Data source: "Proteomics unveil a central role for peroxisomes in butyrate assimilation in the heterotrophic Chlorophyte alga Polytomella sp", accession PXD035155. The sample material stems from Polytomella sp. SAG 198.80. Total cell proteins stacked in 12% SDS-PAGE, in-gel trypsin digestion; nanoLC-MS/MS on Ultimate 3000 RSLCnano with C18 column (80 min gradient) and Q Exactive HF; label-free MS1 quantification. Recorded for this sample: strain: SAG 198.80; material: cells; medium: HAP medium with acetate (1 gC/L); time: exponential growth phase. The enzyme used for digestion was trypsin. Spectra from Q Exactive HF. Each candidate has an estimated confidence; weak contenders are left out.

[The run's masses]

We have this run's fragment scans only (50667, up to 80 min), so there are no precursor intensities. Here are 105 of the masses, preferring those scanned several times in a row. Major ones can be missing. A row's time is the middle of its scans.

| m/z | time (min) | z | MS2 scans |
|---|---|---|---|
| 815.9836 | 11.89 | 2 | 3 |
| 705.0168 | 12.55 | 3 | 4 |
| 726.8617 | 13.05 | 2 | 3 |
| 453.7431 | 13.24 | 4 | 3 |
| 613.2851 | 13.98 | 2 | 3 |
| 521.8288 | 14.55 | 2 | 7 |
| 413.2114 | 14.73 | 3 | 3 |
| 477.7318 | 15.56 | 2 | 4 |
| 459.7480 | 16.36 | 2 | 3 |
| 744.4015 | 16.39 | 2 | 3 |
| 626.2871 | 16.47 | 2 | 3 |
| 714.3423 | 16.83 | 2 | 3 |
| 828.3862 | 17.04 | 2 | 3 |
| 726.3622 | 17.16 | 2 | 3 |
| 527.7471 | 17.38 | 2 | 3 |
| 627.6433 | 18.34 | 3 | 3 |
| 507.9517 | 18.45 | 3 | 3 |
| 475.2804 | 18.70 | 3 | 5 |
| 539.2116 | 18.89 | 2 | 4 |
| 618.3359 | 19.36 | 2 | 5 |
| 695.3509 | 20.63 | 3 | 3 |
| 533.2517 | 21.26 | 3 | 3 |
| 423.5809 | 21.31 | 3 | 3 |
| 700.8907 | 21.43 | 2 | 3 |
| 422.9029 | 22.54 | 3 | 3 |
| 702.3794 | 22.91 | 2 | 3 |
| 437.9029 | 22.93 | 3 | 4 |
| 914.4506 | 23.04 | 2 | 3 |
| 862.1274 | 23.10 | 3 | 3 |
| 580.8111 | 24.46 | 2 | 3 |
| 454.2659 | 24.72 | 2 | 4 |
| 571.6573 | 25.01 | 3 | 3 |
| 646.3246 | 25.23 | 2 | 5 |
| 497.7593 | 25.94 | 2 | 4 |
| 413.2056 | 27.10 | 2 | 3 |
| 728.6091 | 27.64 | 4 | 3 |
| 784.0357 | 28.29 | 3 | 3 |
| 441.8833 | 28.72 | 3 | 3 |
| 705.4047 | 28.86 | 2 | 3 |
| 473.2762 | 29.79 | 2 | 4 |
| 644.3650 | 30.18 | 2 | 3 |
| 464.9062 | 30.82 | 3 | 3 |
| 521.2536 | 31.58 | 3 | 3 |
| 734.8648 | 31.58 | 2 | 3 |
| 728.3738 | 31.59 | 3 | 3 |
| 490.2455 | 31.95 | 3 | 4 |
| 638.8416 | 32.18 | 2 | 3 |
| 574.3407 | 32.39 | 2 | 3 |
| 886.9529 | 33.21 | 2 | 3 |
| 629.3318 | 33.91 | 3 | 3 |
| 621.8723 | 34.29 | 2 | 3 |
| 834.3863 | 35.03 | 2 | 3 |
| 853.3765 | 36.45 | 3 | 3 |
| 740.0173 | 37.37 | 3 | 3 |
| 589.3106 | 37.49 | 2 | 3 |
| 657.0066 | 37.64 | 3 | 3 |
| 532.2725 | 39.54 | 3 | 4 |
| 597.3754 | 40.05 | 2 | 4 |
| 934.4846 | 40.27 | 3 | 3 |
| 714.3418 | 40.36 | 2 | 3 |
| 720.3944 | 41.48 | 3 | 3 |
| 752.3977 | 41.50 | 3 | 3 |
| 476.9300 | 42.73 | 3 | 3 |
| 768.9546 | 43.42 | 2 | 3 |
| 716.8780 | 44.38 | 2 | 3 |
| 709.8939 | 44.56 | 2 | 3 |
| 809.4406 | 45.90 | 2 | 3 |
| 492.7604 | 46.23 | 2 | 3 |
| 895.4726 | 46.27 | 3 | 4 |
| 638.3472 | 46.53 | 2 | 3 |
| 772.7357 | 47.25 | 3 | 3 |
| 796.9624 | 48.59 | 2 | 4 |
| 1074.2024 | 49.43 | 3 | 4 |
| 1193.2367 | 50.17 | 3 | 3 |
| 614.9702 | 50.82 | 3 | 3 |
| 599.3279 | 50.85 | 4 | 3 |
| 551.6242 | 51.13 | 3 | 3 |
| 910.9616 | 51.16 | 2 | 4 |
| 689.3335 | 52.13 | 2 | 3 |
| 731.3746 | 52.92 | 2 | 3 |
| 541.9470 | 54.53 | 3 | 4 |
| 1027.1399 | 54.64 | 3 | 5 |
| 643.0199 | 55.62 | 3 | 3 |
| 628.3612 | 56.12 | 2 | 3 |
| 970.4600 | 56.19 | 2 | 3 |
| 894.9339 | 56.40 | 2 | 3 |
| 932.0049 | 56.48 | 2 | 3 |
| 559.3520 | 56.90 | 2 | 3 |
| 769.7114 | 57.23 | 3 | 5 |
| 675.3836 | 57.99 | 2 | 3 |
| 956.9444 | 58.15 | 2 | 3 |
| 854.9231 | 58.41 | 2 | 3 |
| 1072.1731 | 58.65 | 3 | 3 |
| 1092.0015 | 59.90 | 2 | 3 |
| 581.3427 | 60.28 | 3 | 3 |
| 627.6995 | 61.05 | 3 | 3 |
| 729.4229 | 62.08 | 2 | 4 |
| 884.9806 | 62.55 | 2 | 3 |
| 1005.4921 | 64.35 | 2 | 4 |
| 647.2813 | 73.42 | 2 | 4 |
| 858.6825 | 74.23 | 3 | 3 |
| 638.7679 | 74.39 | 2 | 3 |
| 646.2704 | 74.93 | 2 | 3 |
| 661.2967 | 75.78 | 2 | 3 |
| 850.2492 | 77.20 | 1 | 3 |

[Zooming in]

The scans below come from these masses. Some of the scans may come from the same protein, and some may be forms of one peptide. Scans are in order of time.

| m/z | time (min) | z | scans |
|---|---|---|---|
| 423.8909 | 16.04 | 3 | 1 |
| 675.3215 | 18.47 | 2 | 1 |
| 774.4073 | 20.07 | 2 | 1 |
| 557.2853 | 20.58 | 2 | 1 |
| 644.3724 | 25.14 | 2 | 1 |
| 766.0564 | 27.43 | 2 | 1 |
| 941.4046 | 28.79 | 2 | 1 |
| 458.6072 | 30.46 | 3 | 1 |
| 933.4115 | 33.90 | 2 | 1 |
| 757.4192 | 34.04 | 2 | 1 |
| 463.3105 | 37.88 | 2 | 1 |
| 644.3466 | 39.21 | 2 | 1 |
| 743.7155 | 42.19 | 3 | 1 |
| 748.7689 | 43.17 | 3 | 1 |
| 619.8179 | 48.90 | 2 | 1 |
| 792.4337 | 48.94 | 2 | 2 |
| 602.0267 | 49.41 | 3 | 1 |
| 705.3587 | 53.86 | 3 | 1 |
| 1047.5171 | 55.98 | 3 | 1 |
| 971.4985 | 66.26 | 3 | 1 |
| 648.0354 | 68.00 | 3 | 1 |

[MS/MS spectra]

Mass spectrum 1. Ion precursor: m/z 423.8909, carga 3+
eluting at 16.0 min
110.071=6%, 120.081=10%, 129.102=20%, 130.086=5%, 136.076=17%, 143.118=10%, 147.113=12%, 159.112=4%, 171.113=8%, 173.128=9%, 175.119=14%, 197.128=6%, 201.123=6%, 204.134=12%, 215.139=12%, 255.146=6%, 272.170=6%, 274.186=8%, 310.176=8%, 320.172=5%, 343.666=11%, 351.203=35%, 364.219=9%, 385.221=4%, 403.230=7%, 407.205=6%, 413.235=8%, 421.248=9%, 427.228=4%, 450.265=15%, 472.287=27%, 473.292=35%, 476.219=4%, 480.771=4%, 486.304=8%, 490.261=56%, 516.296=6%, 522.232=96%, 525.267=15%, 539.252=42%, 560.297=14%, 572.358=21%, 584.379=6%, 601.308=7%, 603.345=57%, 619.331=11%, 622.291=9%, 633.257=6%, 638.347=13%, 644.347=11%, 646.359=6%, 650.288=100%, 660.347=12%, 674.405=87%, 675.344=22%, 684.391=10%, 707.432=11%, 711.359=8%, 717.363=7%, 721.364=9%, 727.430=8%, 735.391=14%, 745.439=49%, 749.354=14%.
Assignments:
  147.113 y1 +K
  204.134 y2 +G
  351.203 y3 +F
  320.172 b2 +RY
  407.205 b3 +S
  522.232 b4 +D
  650.288 b5 +Q
  749.354 b6 +V
  129.102 y1-H2O
  130.086 y1-NH3
  603.345 y6-NH3
  633.257 b5-NH3
  622.291 a5
  721.364 a6
  120.081 imm F
  136.076 imm Y
Proposed peptide: RYSDQVAVFGK, probability 99%
Source protein: Ubiquitin-like 1-activating enzyme E1A (PPAR00522_LOCUS17357, A0A7S0VEH5, Polytomella parva)

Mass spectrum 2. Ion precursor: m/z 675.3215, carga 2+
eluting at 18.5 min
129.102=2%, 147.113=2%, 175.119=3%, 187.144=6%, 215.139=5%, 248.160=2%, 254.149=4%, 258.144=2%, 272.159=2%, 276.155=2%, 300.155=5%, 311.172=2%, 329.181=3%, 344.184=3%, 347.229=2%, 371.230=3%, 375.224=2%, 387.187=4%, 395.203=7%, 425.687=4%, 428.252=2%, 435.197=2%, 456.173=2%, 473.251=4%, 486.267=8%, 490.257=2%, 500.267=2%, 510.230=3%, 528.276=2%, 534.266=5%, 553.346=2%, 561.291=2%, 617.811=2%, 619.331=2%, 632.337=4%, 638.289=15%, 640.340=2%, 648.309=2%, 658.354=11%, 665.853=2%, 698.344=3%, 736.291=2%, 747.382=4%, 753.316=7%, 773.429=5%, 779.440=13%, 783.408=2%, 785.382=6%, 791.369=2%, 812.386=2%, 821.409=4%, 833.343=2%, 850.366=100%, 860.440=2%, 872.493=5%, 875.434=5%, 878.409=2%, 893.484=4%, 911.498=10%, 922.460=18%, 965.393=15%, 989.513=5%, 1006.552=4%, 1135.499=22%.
Assignments:
  175.119 y1 +R
  395.203 y3 +YG
  510.230 y4 +D
  638.289 y5 +Q
  753.316 y6 +D
  850.366 y7 +P
  425.687 y7²⁺
  965.393 y8 +D
  1135.499 y10 +GL
  215.139 b2 +LT
  272.159 b3 +G
  500.267 b5 +LD
  736.291 y6-NH3
  833.343 y7-NH3
  254.149 b3-H2O
  187.144 a2
  387.187 internal TGLD
  456.173 internal DPDQ
Proposed peptide: LTGLDPDQDYGR, probability 99%
Source protein: Ubiquitin-like 1-activating enzyme E1A (PPAR00522_LOCUS17357, A0A7S0VEH5, Polytomella parva)
Further peaks fit a co-eluting peptide: TLELNPEHAVVK (2+, m/z 675.37): y1 147.113, b3 344.184, y5 553.346, y7 779.440, y8 893.484

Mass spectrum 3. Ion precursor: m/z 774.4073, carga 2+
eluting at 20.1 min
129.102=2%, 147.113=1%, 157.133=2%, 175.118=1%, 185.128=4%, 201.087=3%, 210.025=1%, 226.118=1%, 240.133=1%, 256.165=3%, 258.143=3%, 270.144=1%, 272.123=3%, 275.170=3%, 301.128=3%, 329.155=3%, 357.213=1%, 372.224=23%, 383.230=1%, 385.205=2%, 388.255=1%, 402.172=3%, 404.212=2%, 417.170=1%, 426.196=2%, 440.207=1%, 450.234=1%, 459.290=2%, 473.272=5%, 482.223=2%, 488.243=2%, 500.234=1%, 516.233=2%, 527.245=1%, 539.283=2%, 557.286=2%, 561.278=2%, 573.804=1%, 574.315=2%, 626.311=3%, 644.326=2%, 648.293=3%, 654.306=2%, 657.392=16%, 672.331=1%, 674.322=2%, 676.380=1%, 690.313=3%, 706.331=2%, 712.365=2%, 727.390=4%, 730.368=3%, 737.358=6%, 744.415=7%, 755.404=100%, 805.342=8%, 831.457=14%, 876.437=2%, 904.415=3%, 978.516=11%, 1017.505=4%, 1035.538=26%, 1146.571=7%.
Assignments:
  147.113 y1 +K
  275.170 y2 +Q
  388.255 y3 +I
  459.290 y4 +A
  657.392 y6 +PT
  744.415 y7 +S
  831.457 y8 +S
  978.516 y9 +F
  1035.538 y10 +G
  185.128 b2 +AL
  256.165 b3 +A
  385.205 b4 +E
  129.102 y1-H2O
  258.143 y2-NH3
  727.390 y7-NH3
  1146.571 y11-NH3
  730.368 y14-NH3²⁺
  157.133 a2
  357.213 a4
  270.144 internal PTA
  272.123 internal SSP
  383.230 internal PTAI
Proposed peptide: ALAEQGFSSPTAIQK, probability 99%
Source protein: ATP-dependent RNA helicase (PPAR00522_LOCUS10113, A0A7S0YFN9, Polytomella parva)

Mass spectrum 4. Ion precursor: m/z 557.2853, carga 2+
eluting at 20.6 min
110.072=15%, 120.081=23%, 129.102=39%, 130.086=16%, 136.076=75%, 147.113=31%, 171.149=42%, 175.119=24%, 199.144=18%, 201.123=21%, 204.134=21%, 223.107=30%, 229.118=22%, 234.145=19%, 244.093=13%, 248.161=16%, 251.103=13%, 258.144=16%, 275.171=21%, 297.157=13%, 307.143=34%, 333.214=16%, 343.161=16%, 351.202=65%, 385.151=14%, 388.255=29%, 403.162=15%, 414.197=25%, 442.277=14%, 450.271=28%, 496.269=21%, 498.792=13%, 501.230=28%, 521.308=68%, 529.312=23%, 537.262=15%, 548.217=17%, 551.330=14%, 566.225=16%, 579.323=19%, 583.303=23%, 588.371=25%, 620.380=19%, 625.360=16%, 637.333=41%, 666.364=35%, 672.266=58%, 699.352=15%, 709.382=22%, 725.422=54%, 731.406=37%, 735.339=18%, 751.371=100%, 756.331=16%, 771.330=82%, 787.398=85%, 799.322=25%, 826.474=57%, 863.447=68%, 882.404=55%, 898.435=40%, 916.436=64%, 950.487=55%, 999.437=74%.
Relative to scan 1, the neutral mass is about 156.09 Da lighter. The peaks in common include scan 1's y1, y2 and y3. Moved by the same mass: scan 1's b3 to 251.103 (b2 here).
Assignments:
  147.113 y1 +K
  204.134 y2 +G
  351.202 y3 +F
  450.271 y4 +V
  521.308 y5 +A
  620.380 y6 +V
  950.487 y9 +SDQ
  251.103 b2 +YS
  129.102 y1-H2O
  130.086 y1-NH3
  731.406 y7-NH3
  223.107 a2
  343.161 internal DQV
  414.197 internal DQVA
  120.081 imm F
  136.076 imm Y
Proposed peptide: YSDQVAVFGK, probability 99%
Source protein: Ubiquitin-like 1-activating enzyme E1A (PPAR00522_LOCUS17357, A0A7S0VEH5, Polytomella parva)

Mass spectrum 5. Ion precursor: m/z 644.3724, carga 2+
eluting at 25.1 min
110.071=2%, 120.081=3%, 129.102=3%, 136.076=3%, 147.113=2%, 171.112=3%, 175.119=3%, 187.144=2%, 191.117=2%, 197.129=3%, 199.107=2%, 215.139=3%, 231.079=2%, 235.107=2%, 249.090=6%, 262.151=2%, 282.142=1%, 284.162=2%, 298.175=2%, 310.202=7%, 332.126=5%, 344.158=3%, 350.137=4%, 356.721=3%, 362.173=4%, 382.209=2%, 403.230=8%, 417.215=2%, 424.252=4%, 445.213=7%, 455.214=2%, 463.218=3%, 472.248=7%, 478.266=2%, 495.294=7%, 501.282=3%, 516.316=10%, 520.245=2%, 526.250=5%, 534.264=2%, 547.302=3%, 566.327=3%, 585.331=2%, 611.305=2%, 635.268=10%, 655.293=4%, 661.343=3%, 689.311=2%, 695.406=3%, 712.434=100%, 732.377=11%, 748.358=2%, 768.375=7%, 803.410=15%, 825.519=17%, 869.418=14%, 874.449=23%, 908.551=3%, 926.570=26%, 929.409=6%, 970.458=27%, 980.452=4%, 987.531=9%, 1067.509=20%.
Assignments:
  147.113 y1 +K
  403.230 y4 +NAA
  516.316 y5 +I
  712.434 y7 +PV
  356.721 y7²⁺
  825.519 y8 +L
  926.570 y9 +T
  215.139 b2 +IT
  362.173 b3 +M[+15.9949]
  463.218 b4 +T
  129.102 y1-H2O
  695.406 y7-NH3
  908.551 y9-H2O
  197.129 b2-H2O
  298.175 b3-CH4SO
  445.213 b4-H2O
  187.144 a2
  231.079 internal TM[+15.9949]-H2O
  249.090 internal TM[+15.9949]
  332.126 internal TM[+15.9949]T-H2O
  350.137 internal TM[+15.9949]T
  424.252 internal PVIN
  495.294 internal PVINA
  566.327 internal PVINAA
Proposed peptide: ITM[+15.9949]TLPVINAAK, probability 99%
Source protein: 6-phosphogluconolactonase (PPAR00522_LOCUS5963, A0A7S0UUJ4, Polytomella parva)

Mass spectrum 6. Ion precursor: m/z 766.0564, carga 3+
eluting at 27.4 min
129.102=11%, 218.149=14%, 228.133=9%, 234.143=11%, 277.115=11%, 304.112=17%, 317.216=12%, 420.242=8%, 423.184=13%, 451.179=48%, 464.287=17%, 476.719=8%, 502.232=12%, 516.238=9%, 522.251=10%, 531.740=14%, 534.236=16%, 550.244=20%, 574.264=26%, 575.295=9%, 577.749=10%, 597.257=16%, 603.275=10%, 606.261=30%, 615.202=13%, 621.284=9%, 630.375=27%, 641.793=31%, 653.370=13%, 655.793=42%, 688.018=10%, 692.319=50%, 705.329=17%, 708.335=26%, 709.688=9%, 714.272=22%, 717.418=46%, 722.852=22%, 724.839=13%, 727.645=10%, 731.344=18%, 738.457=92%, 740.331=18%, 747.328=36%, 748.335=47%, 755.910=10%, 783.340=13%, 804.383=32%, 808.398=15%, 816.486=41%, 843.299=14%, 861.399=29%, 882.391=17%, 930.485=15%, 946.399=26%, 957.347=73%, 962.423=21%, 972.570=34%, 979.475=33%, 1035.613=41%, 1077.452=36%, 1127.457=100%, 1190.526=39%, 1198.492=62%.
Assignments:
  234.143 y2 +SK
  420.242 y4 +SV
  630.375 y6 +PI
  717.418 y7 +S
  816.486 y8 +V
  972.570 y10 +GV
  464.287 b5
  129.102 y1-H2O
Proposed peptide: GIPPVM[+15.9949]GGHLM[+15.9949]DSGVVSPISVSK, probability 90%
Source protein: 6-phosphogluconolactonase (PPAR00522_LOCUS5963, A0A7S0UUJ4, Polytomella parva)

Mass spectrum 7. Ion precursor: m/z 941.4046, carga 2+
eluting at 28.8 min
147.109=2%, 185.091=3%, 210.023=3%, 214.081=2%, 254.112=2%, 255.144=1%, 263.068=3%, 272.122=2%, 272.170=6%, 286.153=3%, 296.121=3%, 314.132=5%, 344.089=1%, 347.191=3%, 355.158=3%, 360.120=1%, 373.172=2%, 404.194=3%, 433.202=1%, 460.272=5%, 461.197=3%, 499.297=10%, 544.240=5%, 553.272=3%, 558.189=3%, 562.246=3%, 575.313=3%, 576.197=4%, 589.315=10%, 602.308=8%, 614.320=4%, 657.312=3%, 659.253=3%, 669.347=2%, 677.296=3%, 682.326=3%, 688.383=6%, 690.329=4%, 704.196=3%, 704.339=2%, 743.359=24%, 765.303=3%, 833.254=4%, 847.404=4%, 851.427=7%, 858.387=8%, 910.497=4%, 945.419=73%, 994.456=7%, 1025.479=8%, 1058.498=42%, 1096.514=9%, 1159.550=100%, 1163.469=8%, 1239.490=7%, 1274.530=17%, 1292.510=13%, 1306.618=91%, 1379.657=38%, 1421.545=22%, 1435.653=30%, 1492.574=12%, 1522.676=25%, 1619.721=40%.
Assignments:
  272.170 y2 +PR
  499.297 y4 +NI
  614.320 y5 +D
  743.359 y6 +E
  858.387 y7 +D
  945.419 y8 +S
  1058.498 y9 +I
  1159.550 y10 +T
  1306.618 y11 +F
  1435.653 y12 +E
  1522.676 y13 +S
  1619.721 y14 +P
  263.068 b2 +M[+15.9949]D
  360.120 b3 +P
  576.197 b5 +SE
  255.144 y2-NH3
  296.121 b3-CH4SO
  558.189 b5-H2O
  185.091 internal PS
  314.132 internal PSE
  461.197 internal PSEF
  562.246 internal PSEFT
Proposed peptide: M[+15.9949]DPSEFTISDEDNIPR, probability 99%
Source protein: Ubiquitin-like 1-activating enzyme E1A (PPAR00522_LOCUS17357, A0A7S0VEH5, Polytomella parva)

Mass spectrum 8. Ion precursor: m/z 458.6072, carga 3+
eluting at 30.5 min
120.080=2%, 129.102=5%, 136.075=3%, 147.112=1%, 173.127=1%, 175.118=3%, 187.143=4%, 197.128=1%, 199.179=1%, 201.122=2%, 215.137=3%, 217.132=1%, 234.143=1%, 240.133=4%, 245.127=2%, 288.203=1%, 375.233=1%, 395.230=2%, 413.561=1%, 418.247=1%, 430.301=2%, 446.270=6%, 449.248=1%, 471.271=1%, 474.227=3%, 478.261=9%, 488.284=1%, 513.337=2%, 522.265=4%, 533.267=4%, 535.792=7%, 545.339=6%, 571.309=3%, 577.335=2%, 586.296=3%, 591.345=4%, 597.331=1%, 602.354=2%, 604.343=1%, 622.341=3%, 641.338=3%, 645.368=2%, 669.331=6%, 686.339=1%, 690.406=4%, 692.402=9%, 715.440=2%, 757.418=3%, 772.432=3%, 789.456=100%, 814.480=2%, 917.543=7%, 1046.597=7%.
Assignments:
  175.118 y1 +R
  288.203 y2 +L
  375.233 y3 +S
  446.270 y4 +A
  545.339 y5 +V
  692.402 y6 +F
  789.456 y7 +P
  395.230 y7²⁺
  917.543 y8 +K
  1046.597 y9 +E
  215.137 b2 +LT
  772.432 y7-NH3
  622.341 y11-NH3²⁺
  197.128 b2-H2O
  591.345 b11-H2O²⁺
  187.143 a2
  173.127 internal SL-CO
  201.122 internal SL
  217.132 internal PF-CO
  245.127 internal PF
  120.080 imm F
Proposed peptide: LTLEKPFVASLR, probability 99%
Source protein: MHD domain-containing protein (PPAR00522_LOCUS5628, A0A7S0UU64, Polytomella parva)

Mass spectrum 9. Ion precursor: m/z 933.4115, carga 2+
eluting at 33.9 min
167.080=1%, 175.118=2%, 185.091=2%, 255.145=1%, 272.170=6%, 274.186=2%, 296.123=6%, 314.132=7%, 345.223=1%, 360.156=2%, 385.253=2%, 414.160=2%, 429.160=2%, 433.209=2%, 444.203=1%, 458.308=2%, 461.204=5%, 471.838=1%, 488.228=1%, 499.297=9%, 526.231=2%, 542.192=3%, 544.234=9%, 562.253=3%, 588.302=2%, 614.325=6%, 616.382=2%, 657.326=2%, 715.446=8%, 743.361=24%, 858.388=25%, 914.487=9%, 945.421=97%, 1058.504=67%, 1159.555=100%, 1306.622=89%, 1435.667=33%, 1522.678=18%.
Compared with scan 7, this peptide measures about 15.99 Da lighter. The peaks in common include that scan's y6, y7, y8, y9, y10, y11, y12 and y13.
Assignments:
  175.118 y1 +R
  272.170 y2 +P
  385.253 y3 +I
  499.297 y4 +N
  614.325 y5 +D
  743.361 y6 +E
  858.388 y7 +D
  945.421 y8 +S
  1058.504 y9 +I
  1159.555 y10 +T
  1306.622 y11 +F
  1435.667 y12 +E
  1522.678 y13 +S
  255.145 y2-NH3
  542.192 b5-H2O
  167.080 internal PS-H2O
  185.091 internal PS
  296.123 internal PSE-H2O
  314.132 internal PSE
  429.160 internal DPSE
  461.204 internal PSEF
Proposed peptide: MDPSEFTISDEDNIPR, probability 99%
Source protein: Ubiquitin-like 1-activating enzyme E1A (PPAR00522_LOCUS17357, A0A7S0VEH5, Polytomella parva)

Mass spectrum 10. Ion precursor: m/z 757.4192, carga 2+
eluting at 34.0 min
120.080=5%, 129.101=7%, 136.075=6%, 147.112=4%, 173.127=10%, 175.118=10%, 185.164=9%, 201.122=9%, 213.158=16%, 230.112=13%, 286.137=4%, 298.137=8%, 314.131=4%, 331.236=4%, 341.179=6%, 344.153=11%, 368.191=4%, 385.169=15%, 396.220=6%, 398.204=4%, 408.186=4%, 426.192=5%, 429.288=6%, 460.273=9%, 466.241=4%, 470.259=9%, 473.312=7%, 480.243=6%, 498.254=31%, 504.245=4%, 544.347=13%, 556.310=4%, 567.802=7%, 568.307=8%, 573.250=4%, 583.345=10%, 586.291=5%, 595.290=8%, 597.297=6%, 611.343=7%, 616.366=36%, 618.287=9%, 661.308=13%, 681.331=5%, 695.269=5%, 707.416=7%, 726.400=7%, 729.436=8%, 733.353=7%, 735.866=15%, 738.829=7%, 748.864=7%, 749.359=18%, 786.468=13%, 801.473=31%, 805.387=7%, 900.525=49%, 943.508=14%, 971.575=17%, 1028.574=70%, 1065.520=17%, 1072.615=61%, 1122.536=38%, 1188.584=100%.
Assignments:
  147.112 y1 +K
  331.236 y3 +IA
  460.273 y4 +E
  616.366 y6 +GV
  729.436 y7 +L
  786.468 y8 +G
  900.525 y9 +N
  1028.574 y11 +GA
  1188.584 y12 +C[+57.0215]
  213.158 b2 +VL
  129.101 y1-H2O
  201.122 y2-NH3
  586.291 y12-NH3²⁺
  185.164 a2
  286.137 internal GVE
Proposed peptide: VLIC[+57.0215]GANGLGVEIAK, probability 99%
Source protein: Ubiquitin-like 1-activating enzyme E1A (PPAR00522_LOCUS17357, A0A7S0VEH5, Polytomella parva)

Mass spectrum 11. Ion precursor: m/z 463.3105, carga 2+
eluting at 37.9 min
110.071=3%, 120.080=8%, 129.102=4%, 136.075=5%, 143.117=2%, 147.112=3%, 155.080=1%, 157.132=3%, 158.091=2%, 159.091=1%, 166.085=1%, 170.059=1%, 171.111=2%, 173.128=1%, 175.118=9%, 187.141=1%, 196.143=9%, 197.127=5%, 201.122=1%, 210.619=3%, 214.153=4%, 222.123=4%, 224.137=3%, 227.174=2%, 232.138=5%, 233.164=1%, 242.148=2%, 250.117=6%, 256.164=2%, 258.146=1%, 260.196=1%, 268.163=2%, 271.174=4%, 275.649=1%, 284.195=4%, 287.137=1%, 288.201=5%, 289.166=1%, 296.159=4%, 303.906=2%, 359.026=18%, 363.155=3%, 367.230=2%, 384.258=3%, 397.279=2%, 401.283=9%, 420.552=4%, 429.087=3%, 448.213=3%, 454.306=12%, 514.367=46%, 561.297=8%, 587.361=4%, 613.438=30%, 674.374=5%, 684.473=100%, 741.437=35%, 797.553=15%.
Assignments:
  175.118 y1 +R
  288.201 y2 +I
  401.283 y3 +L
  514.367 y4 +L
  613.438 y5 +V
  684.473 y6 +A
  797.553 y7 +L
  242.148 b2 +QL
  158.091 y1-NH3
  271.174 y2-NH3
  384.258 y3-NH3
  224.137 b2-H2O
  296.159 b3-NH3
  214.153 a2
  454.306 precursor-H2O²⁺
  143.117 internal AV-CO
  171.111 internal AV
  227.174 internal LL
  284.195 internal LAV
  397.279 internal LAVL
Proposed peptide: QLAVLLIR, probability 99%
Source protein: Uncharacterized protein (PPAR00522_LOCUS20877, A0A7S0YSF8, Polytomella parva)

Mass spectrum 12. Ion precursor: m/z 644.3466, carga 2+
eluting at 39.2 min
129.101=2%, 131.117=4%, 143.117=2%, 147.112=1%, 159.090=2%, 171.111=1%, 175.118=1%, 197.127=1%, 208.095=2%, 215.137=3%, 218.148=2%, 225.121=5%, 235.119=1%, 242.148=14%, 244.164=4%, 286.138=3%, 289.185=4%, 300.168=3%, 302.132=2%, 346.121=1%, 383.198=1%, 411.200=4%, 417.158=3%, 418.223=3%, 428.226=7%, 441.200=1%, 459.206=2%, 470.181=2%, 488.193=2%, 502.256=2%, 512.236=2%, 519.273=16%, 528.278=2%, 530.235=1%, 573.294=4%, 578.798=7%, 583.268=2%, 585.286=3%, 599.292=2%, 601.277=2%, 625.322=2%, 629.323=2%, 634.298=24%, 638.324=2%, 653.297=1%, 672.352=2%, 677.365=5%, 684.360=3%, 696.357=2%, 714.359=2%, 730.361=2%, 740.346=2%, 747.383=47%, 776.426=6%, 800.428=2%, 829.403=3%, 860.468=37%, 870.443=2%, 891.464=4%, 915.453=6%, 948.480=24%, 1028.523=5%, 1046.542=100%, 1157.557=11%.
Assignments:
  147.112 y1 +K
  218.148 y2 +A
  289.185 y3 +A
  418.223 y4 +E
  519.273 y5 +T
  634.298 y6 +D
  747.383 y7 +L
  860.468 y8 +L
  1046.542 y9 +W
  242.148 b2 +LQ
  428.226 b3 +W
  129.101 y1-H2O
  730.361 y7-NH3
  578.798 y10-H2O²⁺
  225.121 b2-NH3
  411.200 b3-NH3
  300.168 internal WL
  302.132 internal TEA
  346.121 internal DTE
  417.158 internal DTEA
  459.206 internal LDTE
  528.278 internal WLLD
  159.090 imm W
Proposed peptide: LQWLLDTEAAK, probability 99%
Source protein: 6-phosphogluconolactonase (PPAR00522_LOCUS5963, A0A7S0UUJ4, Polytomella parva)

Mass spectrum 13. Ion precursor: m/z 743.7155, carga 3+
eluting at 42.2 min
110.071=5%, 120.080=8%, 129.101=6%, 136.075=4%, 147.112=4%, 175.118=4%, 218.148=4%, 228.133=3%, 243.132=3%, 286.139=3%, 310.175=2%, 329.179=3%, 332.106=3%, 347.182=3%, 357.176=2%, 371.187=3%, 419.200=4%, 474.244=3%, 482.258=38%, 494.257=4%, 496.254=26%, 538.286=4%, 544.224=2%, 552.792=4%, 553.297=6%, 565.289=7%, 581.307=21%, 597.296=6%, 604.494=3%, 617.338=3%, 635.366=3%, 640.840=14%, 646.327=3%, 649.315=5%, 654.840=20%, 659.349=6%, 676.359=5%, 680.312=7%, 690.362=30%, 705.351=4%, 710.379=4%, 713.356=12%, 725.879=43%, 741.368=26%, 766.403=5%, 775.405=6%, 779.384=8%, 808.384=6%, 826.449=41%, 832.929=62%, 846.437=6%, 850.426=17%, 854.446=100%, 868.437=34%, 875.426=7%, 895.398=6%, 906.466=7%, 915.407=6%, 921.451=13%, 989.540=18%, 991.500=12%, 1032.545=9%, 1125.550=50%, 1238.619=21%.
Assignments:
  147.112 y1 +K
  218.148 y2 +A
  494.257 y4 +FE
  565.289 y5 +A
  680.312 y6 +D
  779.384 y7 +V
  850.426 y8 +A
  921.451 y9 +A
  1125.550 y11 +GF
  1238.619 y12 +L
  419.200 b3 +FDR
  741.368 b6 +PPQ
  371.187 b6²⁺
  854.446 b7 +L
  991.500 b8 +H
  496.254 b8²⁺
  552.792 b9²⁺ +L
  581.307 b10²⁺ +G
  654.840 b11²⁺ +F
  690.362 b12²⁺ +A
  725.879 b13²⁺ +A
  775.405 b14²⁺ +V
  832.929 b15²⁺ +D
  868.437 b16²⁺ +A
  129.101 y1-H2O
  329.179 y3-H2O
  1032.545 y19-H2O²⁺
  646.327 b11-NH3²⁺
  766.403 b14-H2O²⁺
  826.449 a7
  286.139 internal AVD
  357.176 internal AAVD
  110.071 imm H
  120.080 imm F
  553.297 b9²⁺ M+1
Proposed peptide: FDRPPQLHLGFAAVDAFEAK, probability 99%
Source protein: Ubiquitin-like 1-activating enzyme E1A (PPAR00522_LOCUS17357, A0A7S0VEH5, Polytomella parva)

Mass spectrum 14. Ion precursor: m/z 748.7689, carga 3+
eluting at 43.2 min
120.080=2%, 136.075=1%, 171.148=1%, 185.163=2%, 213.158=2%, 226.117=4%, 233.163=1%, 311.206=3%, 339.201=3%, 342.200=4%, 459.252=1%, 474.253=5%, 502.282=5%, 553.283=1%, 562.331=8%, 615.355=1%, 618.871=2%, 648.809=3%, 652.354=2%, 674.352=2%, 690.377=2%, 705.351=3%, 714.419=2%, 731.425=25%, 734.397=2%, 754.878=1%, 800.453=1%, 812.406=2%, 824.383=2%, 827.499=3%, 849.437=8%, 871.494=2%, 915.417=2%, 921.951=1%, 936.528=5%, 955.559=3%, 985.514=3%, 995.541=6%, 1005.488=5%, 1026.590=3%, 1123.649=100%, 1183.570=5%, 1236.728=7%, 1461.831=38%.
Assignments:
  459.252 y5
  615.355 y6 +R
  714.419 y7 +V
  827.499 y8 +L
  955.559 y9 +Q
  1026.590 y10 +A
  1123.649 y11 +P
  562.331 y11²⁺
  1236.728 y12 +L
  618.871 y12²⁺
  1461.831 y15 +PGA
  731.425 y15²⁺
  213.158 b2 +VL
  342.200 b3 +E
  652.354 b6-H2O
  185.163 a2
  226.117 internal PGA
  339.201 internal LPGA
Proposed peptide: VLEIQSLPGALPAQLVRPSAGK, probability 99%
Source protein: 6-phosphogluconolactonase (PPAR00522_LOCUS5963, A0A7S0UUJ4, Polytomella parva)

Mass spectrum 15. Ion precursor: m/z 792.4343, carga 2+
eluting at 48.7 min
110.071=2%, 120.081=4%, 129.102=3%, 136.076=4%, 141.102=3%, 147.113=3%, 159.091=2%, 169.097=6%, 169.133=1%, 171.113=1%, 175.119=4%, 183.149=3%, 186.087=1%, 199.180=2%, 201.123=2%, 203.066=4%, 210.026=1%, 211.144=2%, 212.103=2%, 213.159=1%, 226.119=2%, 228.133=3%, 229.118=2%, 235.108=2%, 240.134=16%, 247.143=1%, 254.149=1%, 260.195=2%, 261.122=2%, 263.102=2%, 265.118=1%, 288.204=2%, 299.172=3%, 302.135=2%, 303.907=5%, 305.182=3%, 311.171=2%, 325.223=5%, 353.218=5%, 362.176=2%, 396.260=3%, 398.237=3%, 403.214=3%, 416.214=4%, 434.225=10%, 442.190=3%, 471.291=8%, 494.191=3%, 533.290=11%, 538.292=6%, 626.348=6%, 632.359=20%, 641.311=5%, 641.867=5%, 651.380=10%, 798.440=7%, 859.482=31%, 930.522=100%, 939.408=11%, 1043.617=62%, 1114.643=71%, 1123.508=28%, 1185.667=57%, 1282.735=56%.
Assignments:
  147.113 y1 +K
  305.182 y3 +SA
  434.225 y4 +E
  533.290 y5 +V
  632.359 y6 +V
  859.482 y8 +NI
  930.522 y9 +A
  1043.617 y10 +I
  1114.643 y11 +A
  1185.667 y12 +A
  1282.735 y13 +P
  641.867 y13²⁺
  203.066 b2 +SD
  302.135 b3 +V
  129.102 y1-H2O
  201.123 y2-NH3
  416.214 y4-H2O
  141.102 internal PA-CO
  169.097 internal PA
  186.087 internal AN
  213.159 internal IV
  228.133 internal NI
  229.118 internal VE
  240.134 internal PAA
  299.172 internal IAN
  353.218 internal PAAI
  398.237 internal ANIV
Proposed peptide: SDVPAAIANIVVESAK, probability 99%
Source protein: 6-phosphogluconolactonase (PPAR00522_LOCUS5963, A0A7S0UUJ4, Polytomella parva)

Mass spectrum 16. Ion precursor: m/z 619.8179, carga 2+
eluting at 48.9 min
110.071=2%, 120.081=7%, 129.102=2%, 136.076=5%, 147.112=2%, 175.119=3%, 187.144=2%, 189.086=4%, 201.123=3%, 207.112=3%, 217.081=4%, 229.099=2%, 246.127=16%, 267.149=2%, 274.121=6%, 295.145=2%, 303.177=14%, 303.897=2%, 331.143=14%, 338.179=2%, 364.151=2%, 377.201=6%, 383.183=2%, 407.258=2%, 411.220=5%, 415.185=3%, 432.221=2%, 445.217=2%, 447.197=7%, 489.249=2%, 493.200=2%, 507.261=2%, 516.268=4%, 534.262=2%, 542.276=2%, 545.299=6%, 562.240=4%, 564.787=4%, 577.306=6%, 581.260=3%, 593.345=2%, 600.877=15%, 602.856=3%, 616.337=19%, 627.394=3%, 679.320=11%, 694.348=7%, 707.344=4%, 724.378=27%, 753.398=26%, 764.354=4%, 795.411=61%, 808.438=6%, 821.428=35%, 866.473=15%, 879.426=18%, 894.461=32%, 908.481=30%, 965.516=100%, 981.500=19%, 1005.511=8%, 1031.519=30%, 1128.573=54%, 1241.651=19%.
Assignments:
  175.119 y1 +R
  577.306 y4 +IW[+31.9898]A
  724.378 y5 +F
  795.411 y6 +A
  965.516 y8 +GI
  274.121 b2 +C[+57.0215]L
  331.143 b3 +G
  447.197 y3-NH3
  707.344 y5-NH3
  246.127 a2
  120.081 imm F
Proposed peptide: C[+57.0215]LGIAFIW[+31.9898]AR, probability 85%
Source protein: Ubiquitin-like 1-activating enzyme E1A (PPAR00522_LOCUS17357, A0A7S0VEH5, Polytomella parva)

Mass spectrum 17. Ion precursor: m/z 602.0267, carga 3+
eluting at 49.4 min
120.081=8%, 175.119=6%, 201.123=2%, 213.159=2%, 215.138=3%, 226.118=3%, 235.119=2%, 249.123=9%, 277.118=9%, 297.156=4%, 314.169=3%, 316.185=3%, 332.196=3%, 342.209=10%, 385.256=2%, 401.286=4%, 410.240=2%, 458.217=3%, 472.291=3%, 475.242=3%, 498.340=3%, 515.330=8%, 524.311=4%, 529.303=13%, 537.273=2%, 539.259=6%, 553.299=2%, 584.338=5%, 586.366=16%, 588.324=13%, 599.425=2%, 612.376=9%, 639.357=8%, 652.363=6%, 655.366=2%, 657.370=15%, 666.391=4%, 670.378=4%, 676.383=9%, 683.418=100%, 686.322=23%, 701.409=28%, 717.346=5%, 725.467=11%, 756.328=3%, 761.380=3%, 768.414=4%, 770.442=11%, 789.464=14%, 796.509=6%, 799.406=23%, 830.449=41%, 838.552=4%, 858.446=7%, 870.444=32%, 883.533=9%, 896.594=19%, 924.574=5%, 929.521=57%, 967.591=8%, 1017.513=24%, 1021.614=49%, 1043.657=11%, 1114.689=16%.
Relative to scan 14, the neutral mass is about 440.23 Da lighter. Recurring here: scan 14's b2. Shifted by that mass: that scan's y9 to 515.330 (y4 here), y10 to 586.366 (y5 here), y11 to 683.418 (y6 here), y12 to 796.509 (y7 here), y15 to 1021.614 (y10 here).
Assignments:
  175.119 y1 +R
  515.330 y4 +QLV
  586.366 y5 +A
  683.418 y6 +P
  796.509 y7 +L
  1021.614 y10 +PGA
  213.159 b2 +VL
  670.378 b6
  666.391 y6-NH3
  652.363 b6-H2O
  226.118 internal PGA
  297.156 internal PAQ
  410.240 internal LPAQ
Proposed peptide: VLEIQSLPGALPAQLVR, probability 99%
Source protein: 6-phosphogluconolactonase (PPAR00522_LOCUS5963, A0A7S0UUJ4, Polytomella parva)

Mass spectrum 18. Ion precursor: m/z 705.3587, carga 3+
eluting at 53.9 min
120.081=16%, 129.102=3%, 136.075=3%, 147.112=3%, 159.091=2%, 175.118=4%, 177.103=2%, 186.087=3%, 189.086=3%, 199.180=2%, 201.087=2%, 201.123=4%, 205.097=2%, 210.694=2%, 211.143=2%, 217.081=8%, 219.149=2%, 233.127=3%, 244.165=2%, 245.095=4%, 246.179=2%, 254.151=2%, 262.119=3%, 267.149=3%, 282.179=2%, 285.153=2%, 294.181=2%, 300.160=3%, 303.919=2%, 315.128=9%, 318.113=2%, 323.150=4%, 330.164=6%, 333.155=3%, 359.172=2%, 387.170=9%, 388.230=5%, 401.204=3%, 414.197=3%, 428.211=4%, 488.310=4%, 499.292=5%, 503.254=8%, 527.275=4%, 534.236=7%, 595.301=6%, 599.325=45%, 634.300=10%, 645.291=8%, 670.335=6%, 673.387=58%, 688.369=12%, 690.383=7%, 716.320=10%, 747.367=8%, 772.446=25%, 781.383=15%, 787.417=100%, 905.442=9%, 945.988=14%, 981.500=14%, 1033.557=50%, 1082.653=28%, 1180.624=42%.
Assignments:
  147.112 y1 +K
  246.179 y2 +V
  488.310 y4 +EI
  673.387 y6 +GQ
  772.446 y7 +V
  1033.557 y10 +GGF
  1180.624 y11 +F
  217.081 b2 +SE
  330.164 b3 +I
  401.204 b4 +A
  645.291 b6 +PM[+15.9949]
  716.320 b7 +A
  129.102 y1-H2O
  189.086 a2
  262.119 internal FGG
  282.179 internal IAP
  285.153 internal VGQ
  315.128 internal GQE
  387.170 internal APM[+15.9949]A
  414.197 internal VGQE
  428.211 internal GQEI
  534.236 internal PM[+15.9949]AAF
  120.081 imm F
Proposed peptide: SEIAPM[+15.9949]AAFFGGFVGQEIVK, probability 99%
Source protein: Ubiquitin-like 1-activating enzyme E1A (PPAR00522_LOCUS17357, A0A7S0VEH5, Polytomella parva)

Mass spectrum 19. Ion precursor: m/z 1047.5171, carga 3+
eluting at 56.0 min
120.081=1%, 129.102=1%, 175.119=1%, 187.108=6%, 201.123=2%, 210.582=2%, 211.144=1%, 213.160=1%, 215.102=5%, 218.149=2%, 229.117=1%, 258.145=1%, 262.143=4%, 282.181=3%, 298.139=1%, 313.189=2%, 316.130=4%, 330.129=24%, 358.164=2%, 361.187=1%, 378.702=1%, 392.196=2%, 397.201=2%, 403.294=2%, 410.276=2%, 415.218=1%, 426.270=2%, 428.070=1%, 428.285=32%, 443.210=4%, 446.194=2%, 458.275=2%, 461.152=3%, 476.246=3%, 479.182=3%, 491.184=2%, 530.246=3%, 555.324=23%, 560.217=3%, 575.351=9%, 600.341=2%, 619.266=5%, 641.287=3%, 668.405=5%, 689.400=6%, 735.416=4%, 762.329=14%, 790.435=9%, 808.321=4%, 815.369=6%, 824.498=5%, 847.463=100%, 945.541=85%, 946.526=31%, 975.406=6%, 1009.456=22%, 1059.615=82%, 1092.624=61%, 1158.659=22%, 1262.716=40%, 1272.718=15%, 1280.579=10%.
Assignments:
  218.149 y2 +AK
  428.285 y4 +PL
  575.351 y5 +F
  689.400 y6 +N
  790.435 y7 +T
  847.463 y8 +G
  946.526 y9 +V
  1059.615 y10 +L
  1272.718 y12 +NV
  215.102 b2 +DV
  330.129 b3 +D
  443.210 b4 +L
  530.246 b5 +S
  129.102 y1-H2O
  201.123 y2-NH3
  410.276 y4-H2O
  187.108 a2
  415.218 a4
  211.144 internal PL
  213.160 internal VL
  229.117 internal DL
  258.145 internal VGT
  282.181 internal PLA
  361.187 internal FNV
  426.270 internal NVLV
  461.152 internal SEDE
  491.184 internal DNNF
  120.081 imm F
Proposed peptide: DVDLSEDEAYLKDNNFNVLVGTNFPLAK, probability 90%
Source protein: Ubiquitin-like 1-activating enzyme E1A (PPAR00522_LOCUS17357, A0A7S0VEH5, Polytomella parva)

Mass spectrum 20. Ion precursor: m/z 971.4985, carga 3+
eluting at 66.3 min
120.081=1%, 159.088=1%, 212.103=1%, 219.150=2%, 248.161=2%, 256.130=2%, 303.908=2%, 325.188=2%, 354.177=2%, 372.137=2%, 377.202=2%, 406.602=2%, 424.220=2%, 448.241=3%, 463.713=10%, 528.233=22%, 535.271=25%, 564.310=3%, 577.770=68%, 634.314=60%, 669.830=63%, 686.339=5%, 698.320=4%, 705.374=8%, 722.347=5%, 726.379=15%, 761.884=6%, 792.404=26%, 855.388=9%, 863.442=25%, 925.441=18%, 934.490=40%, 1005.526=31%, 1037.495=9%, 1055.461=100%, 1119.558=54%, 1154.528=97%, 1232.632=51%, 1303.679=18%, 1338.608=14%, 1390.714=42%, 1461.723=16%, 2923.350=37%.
Assignments:
  248.161 y2 +TK
  377.202 y3 +E
  448.241 y4 +A
  535.271 y5 +S
  705.374 y7 +AV
  792.404 y8 +S
  863.442 y9 +A
  934.490 y10 +A
  1005.526 y11 +A
  1119.558 y12 +N
  1232.632 y13 +L
  1303.679 y14 +A
  1390.714 y15 +S
  256.130 b3 +SPA
  424.220 b5 +PA
  855.388 b10
  1055.461 b12 +AE
  1154.528 b13 +V
Proposed peptide: SPAPASSADAAEVLALASALNAAASAVSAETK, probability 98%
Source protein: Ubiquitin-like 1-activating enzyme E1A (PPAR00522_LOCUS17357, A0A7S0VEH5, Polytomella parva)

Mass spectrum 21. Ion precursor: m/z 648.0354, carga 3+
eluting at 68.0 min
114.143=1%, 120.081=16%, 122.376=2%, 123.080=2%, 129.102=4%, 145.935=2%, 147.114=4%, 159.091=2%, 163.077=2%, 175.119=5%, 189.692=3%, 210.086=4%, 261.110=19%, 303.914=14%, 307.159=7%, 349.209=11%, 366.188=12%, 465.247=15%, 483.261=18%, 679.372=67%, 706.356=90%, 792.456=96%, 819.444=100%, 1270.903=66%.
Assignments:
  147.114 y1 +K
  349.209 y3 +TT
  706.356 y6 +EDL
  819.444 y7 +L
  679.372 b7
  792.456 b8 +I
  129.102 y1-H2O
  120.081 imm F
Proposed peptide: VPIPASNIFAILEDLTTK, probability 90%
Source protein: 6-phosphogluconolactonase (PPAR00522_LOCUS5963, A0A7S0UUJ4, Polytomella parva)

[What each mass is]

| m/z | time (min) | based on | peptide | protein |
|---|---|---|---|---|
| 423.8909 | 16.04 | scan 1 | RYSDQVAVFGK | Ubiquitin-like 1-activating enzyme E1A (A0A7S0VEH5) |
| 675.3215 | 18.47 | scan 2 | LTGLDPDQDYGR | Ubiquitin-like 1-activating enzyme E1A (A0A7S0VEH5) |
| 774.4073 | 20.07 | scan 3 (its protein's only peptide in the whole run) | ALAEQGFSSPTAIQK | ATP-dependent RNA helicase (A0A7S0YFN9) (rests on one peptide) |
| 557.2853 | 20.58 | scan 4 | YSDQVAVFGK | Ubiquitin-like 1-activating enzyme E1A (A0A7S0VEH5) |
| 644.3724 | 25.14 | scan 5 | ITM[+15.9949]TLPVINAAK | 6-phosphogluconolactonase (A0A7S0UUJ4) |
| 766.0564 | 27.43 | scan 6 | GIPPVM[+15.9949]GGHLM[+15.9949]DSGVVSPISVSK | 6-phosphogluconolactonase (A0A7S0UUJ4) |
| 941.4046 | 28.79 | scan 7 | M[+15.9949]DPSEFTISDEDNIPR | Ubiquitin-like 1-activating enzyme E1A (A0A7S0VEH5) |
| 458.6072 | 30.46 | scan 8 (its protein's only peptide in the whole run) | LTLEKPFVASLR | MHD domain-containing protein (A0A7S0UU64) (rests on one peptide) |
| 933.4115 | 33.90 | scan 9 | MDPSEFTISDEDNIPR | Ubiquitin-like 1-activating enzyme E1A (A0A7S0VEH5) |
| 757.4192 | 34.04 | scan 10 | VLIC[+57.0215]GANGLGVEIAK | Ubiquitin-like 1-activating enzyme E1A (A0A7S0VEH5) |
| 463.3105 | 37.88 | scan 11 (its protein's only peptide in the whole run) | QLAVLLIR | Uncharacterized protein (A0A7S0YSF8) (rests on one peptide) |
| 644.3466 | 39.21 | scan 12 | LQWLLDTEAAK | 6-phosphogluconolactonase (A0A7S0UUJ4) |
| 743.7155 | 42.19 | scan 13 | FDRPPQLHLGFAAVDAFEAK | Ubiquitin-like 1-activating enzyme E1A (A0A7S0VEH5) |
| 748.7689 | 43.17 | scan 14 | VLEIQSLPGALPAQLVRPSAGK | 6-phosphogluconolactonase (A0A7S0UUJ4) |
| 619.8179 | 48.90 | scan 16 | C[+57.0215]LGIAFIW[+31.9898]AR | Ubiquitin-like 1-activating enzyme E1A (A0A7S0VEH5) |
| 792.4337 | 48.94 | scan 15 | SDVPAAIANIVVESAK | 6-phosphogluconolactonase (A0A7S0UUJ4) |
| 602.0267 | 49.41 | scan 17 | VLEIQSLPGALPAQLVR | 6-phosphogluconolactonase (A0A7S0UUJ4) |
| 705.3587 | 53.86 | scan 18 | SEIAPM[+15.9949]AAFFGGFVGQEIVK | Ubiquitin-like 1-activating enzyme E1A (A0A7S0VEH5) |
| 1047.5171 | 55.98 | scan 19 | DVDLSEDEAYLKDNNFNVLVGTNFPLAK | Ubiquitin-like 1-activating enzyme E1A (A0A7S0VEH5) |
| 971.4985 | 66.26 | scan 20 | SPAPASSADAAEVLALASALNAAASAVSAETK | Ubiquitin-like 1-activating enzyme E1A (A0A7S0VEH5) |
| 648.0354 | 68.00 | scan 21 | VPIPASNIFAILEDLTTK | 6-phosphogluconolactonase (A0A7S0UUJ4) |

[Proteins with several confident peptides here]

- Scans 1, 2, 4, 7, 9, 10, 13, 16, 18, 19 and 20: 10 peptides of Ubiquitin-like 1-activating enzyme E1A (PPAR00522_LOCUS17357, A0A7S0VEH5, Polytomella parva). These scans cover residues 57-71, 132-159, 169-178, 268-279, 318-337, 341-372, 390-409 and 436-462 of its 510 residues.
- Scans 5, 6, 12, 14, 15, 17 and 21: 7 peptides of 6-phosphogluconolactonase (PPAR00522_LOCUS5963, A0A7S0UUJ4, Polytomella parva). These scans cover residues 59-81, 110-125, 191-208, 281-292 and 310-342 of its 359 residues.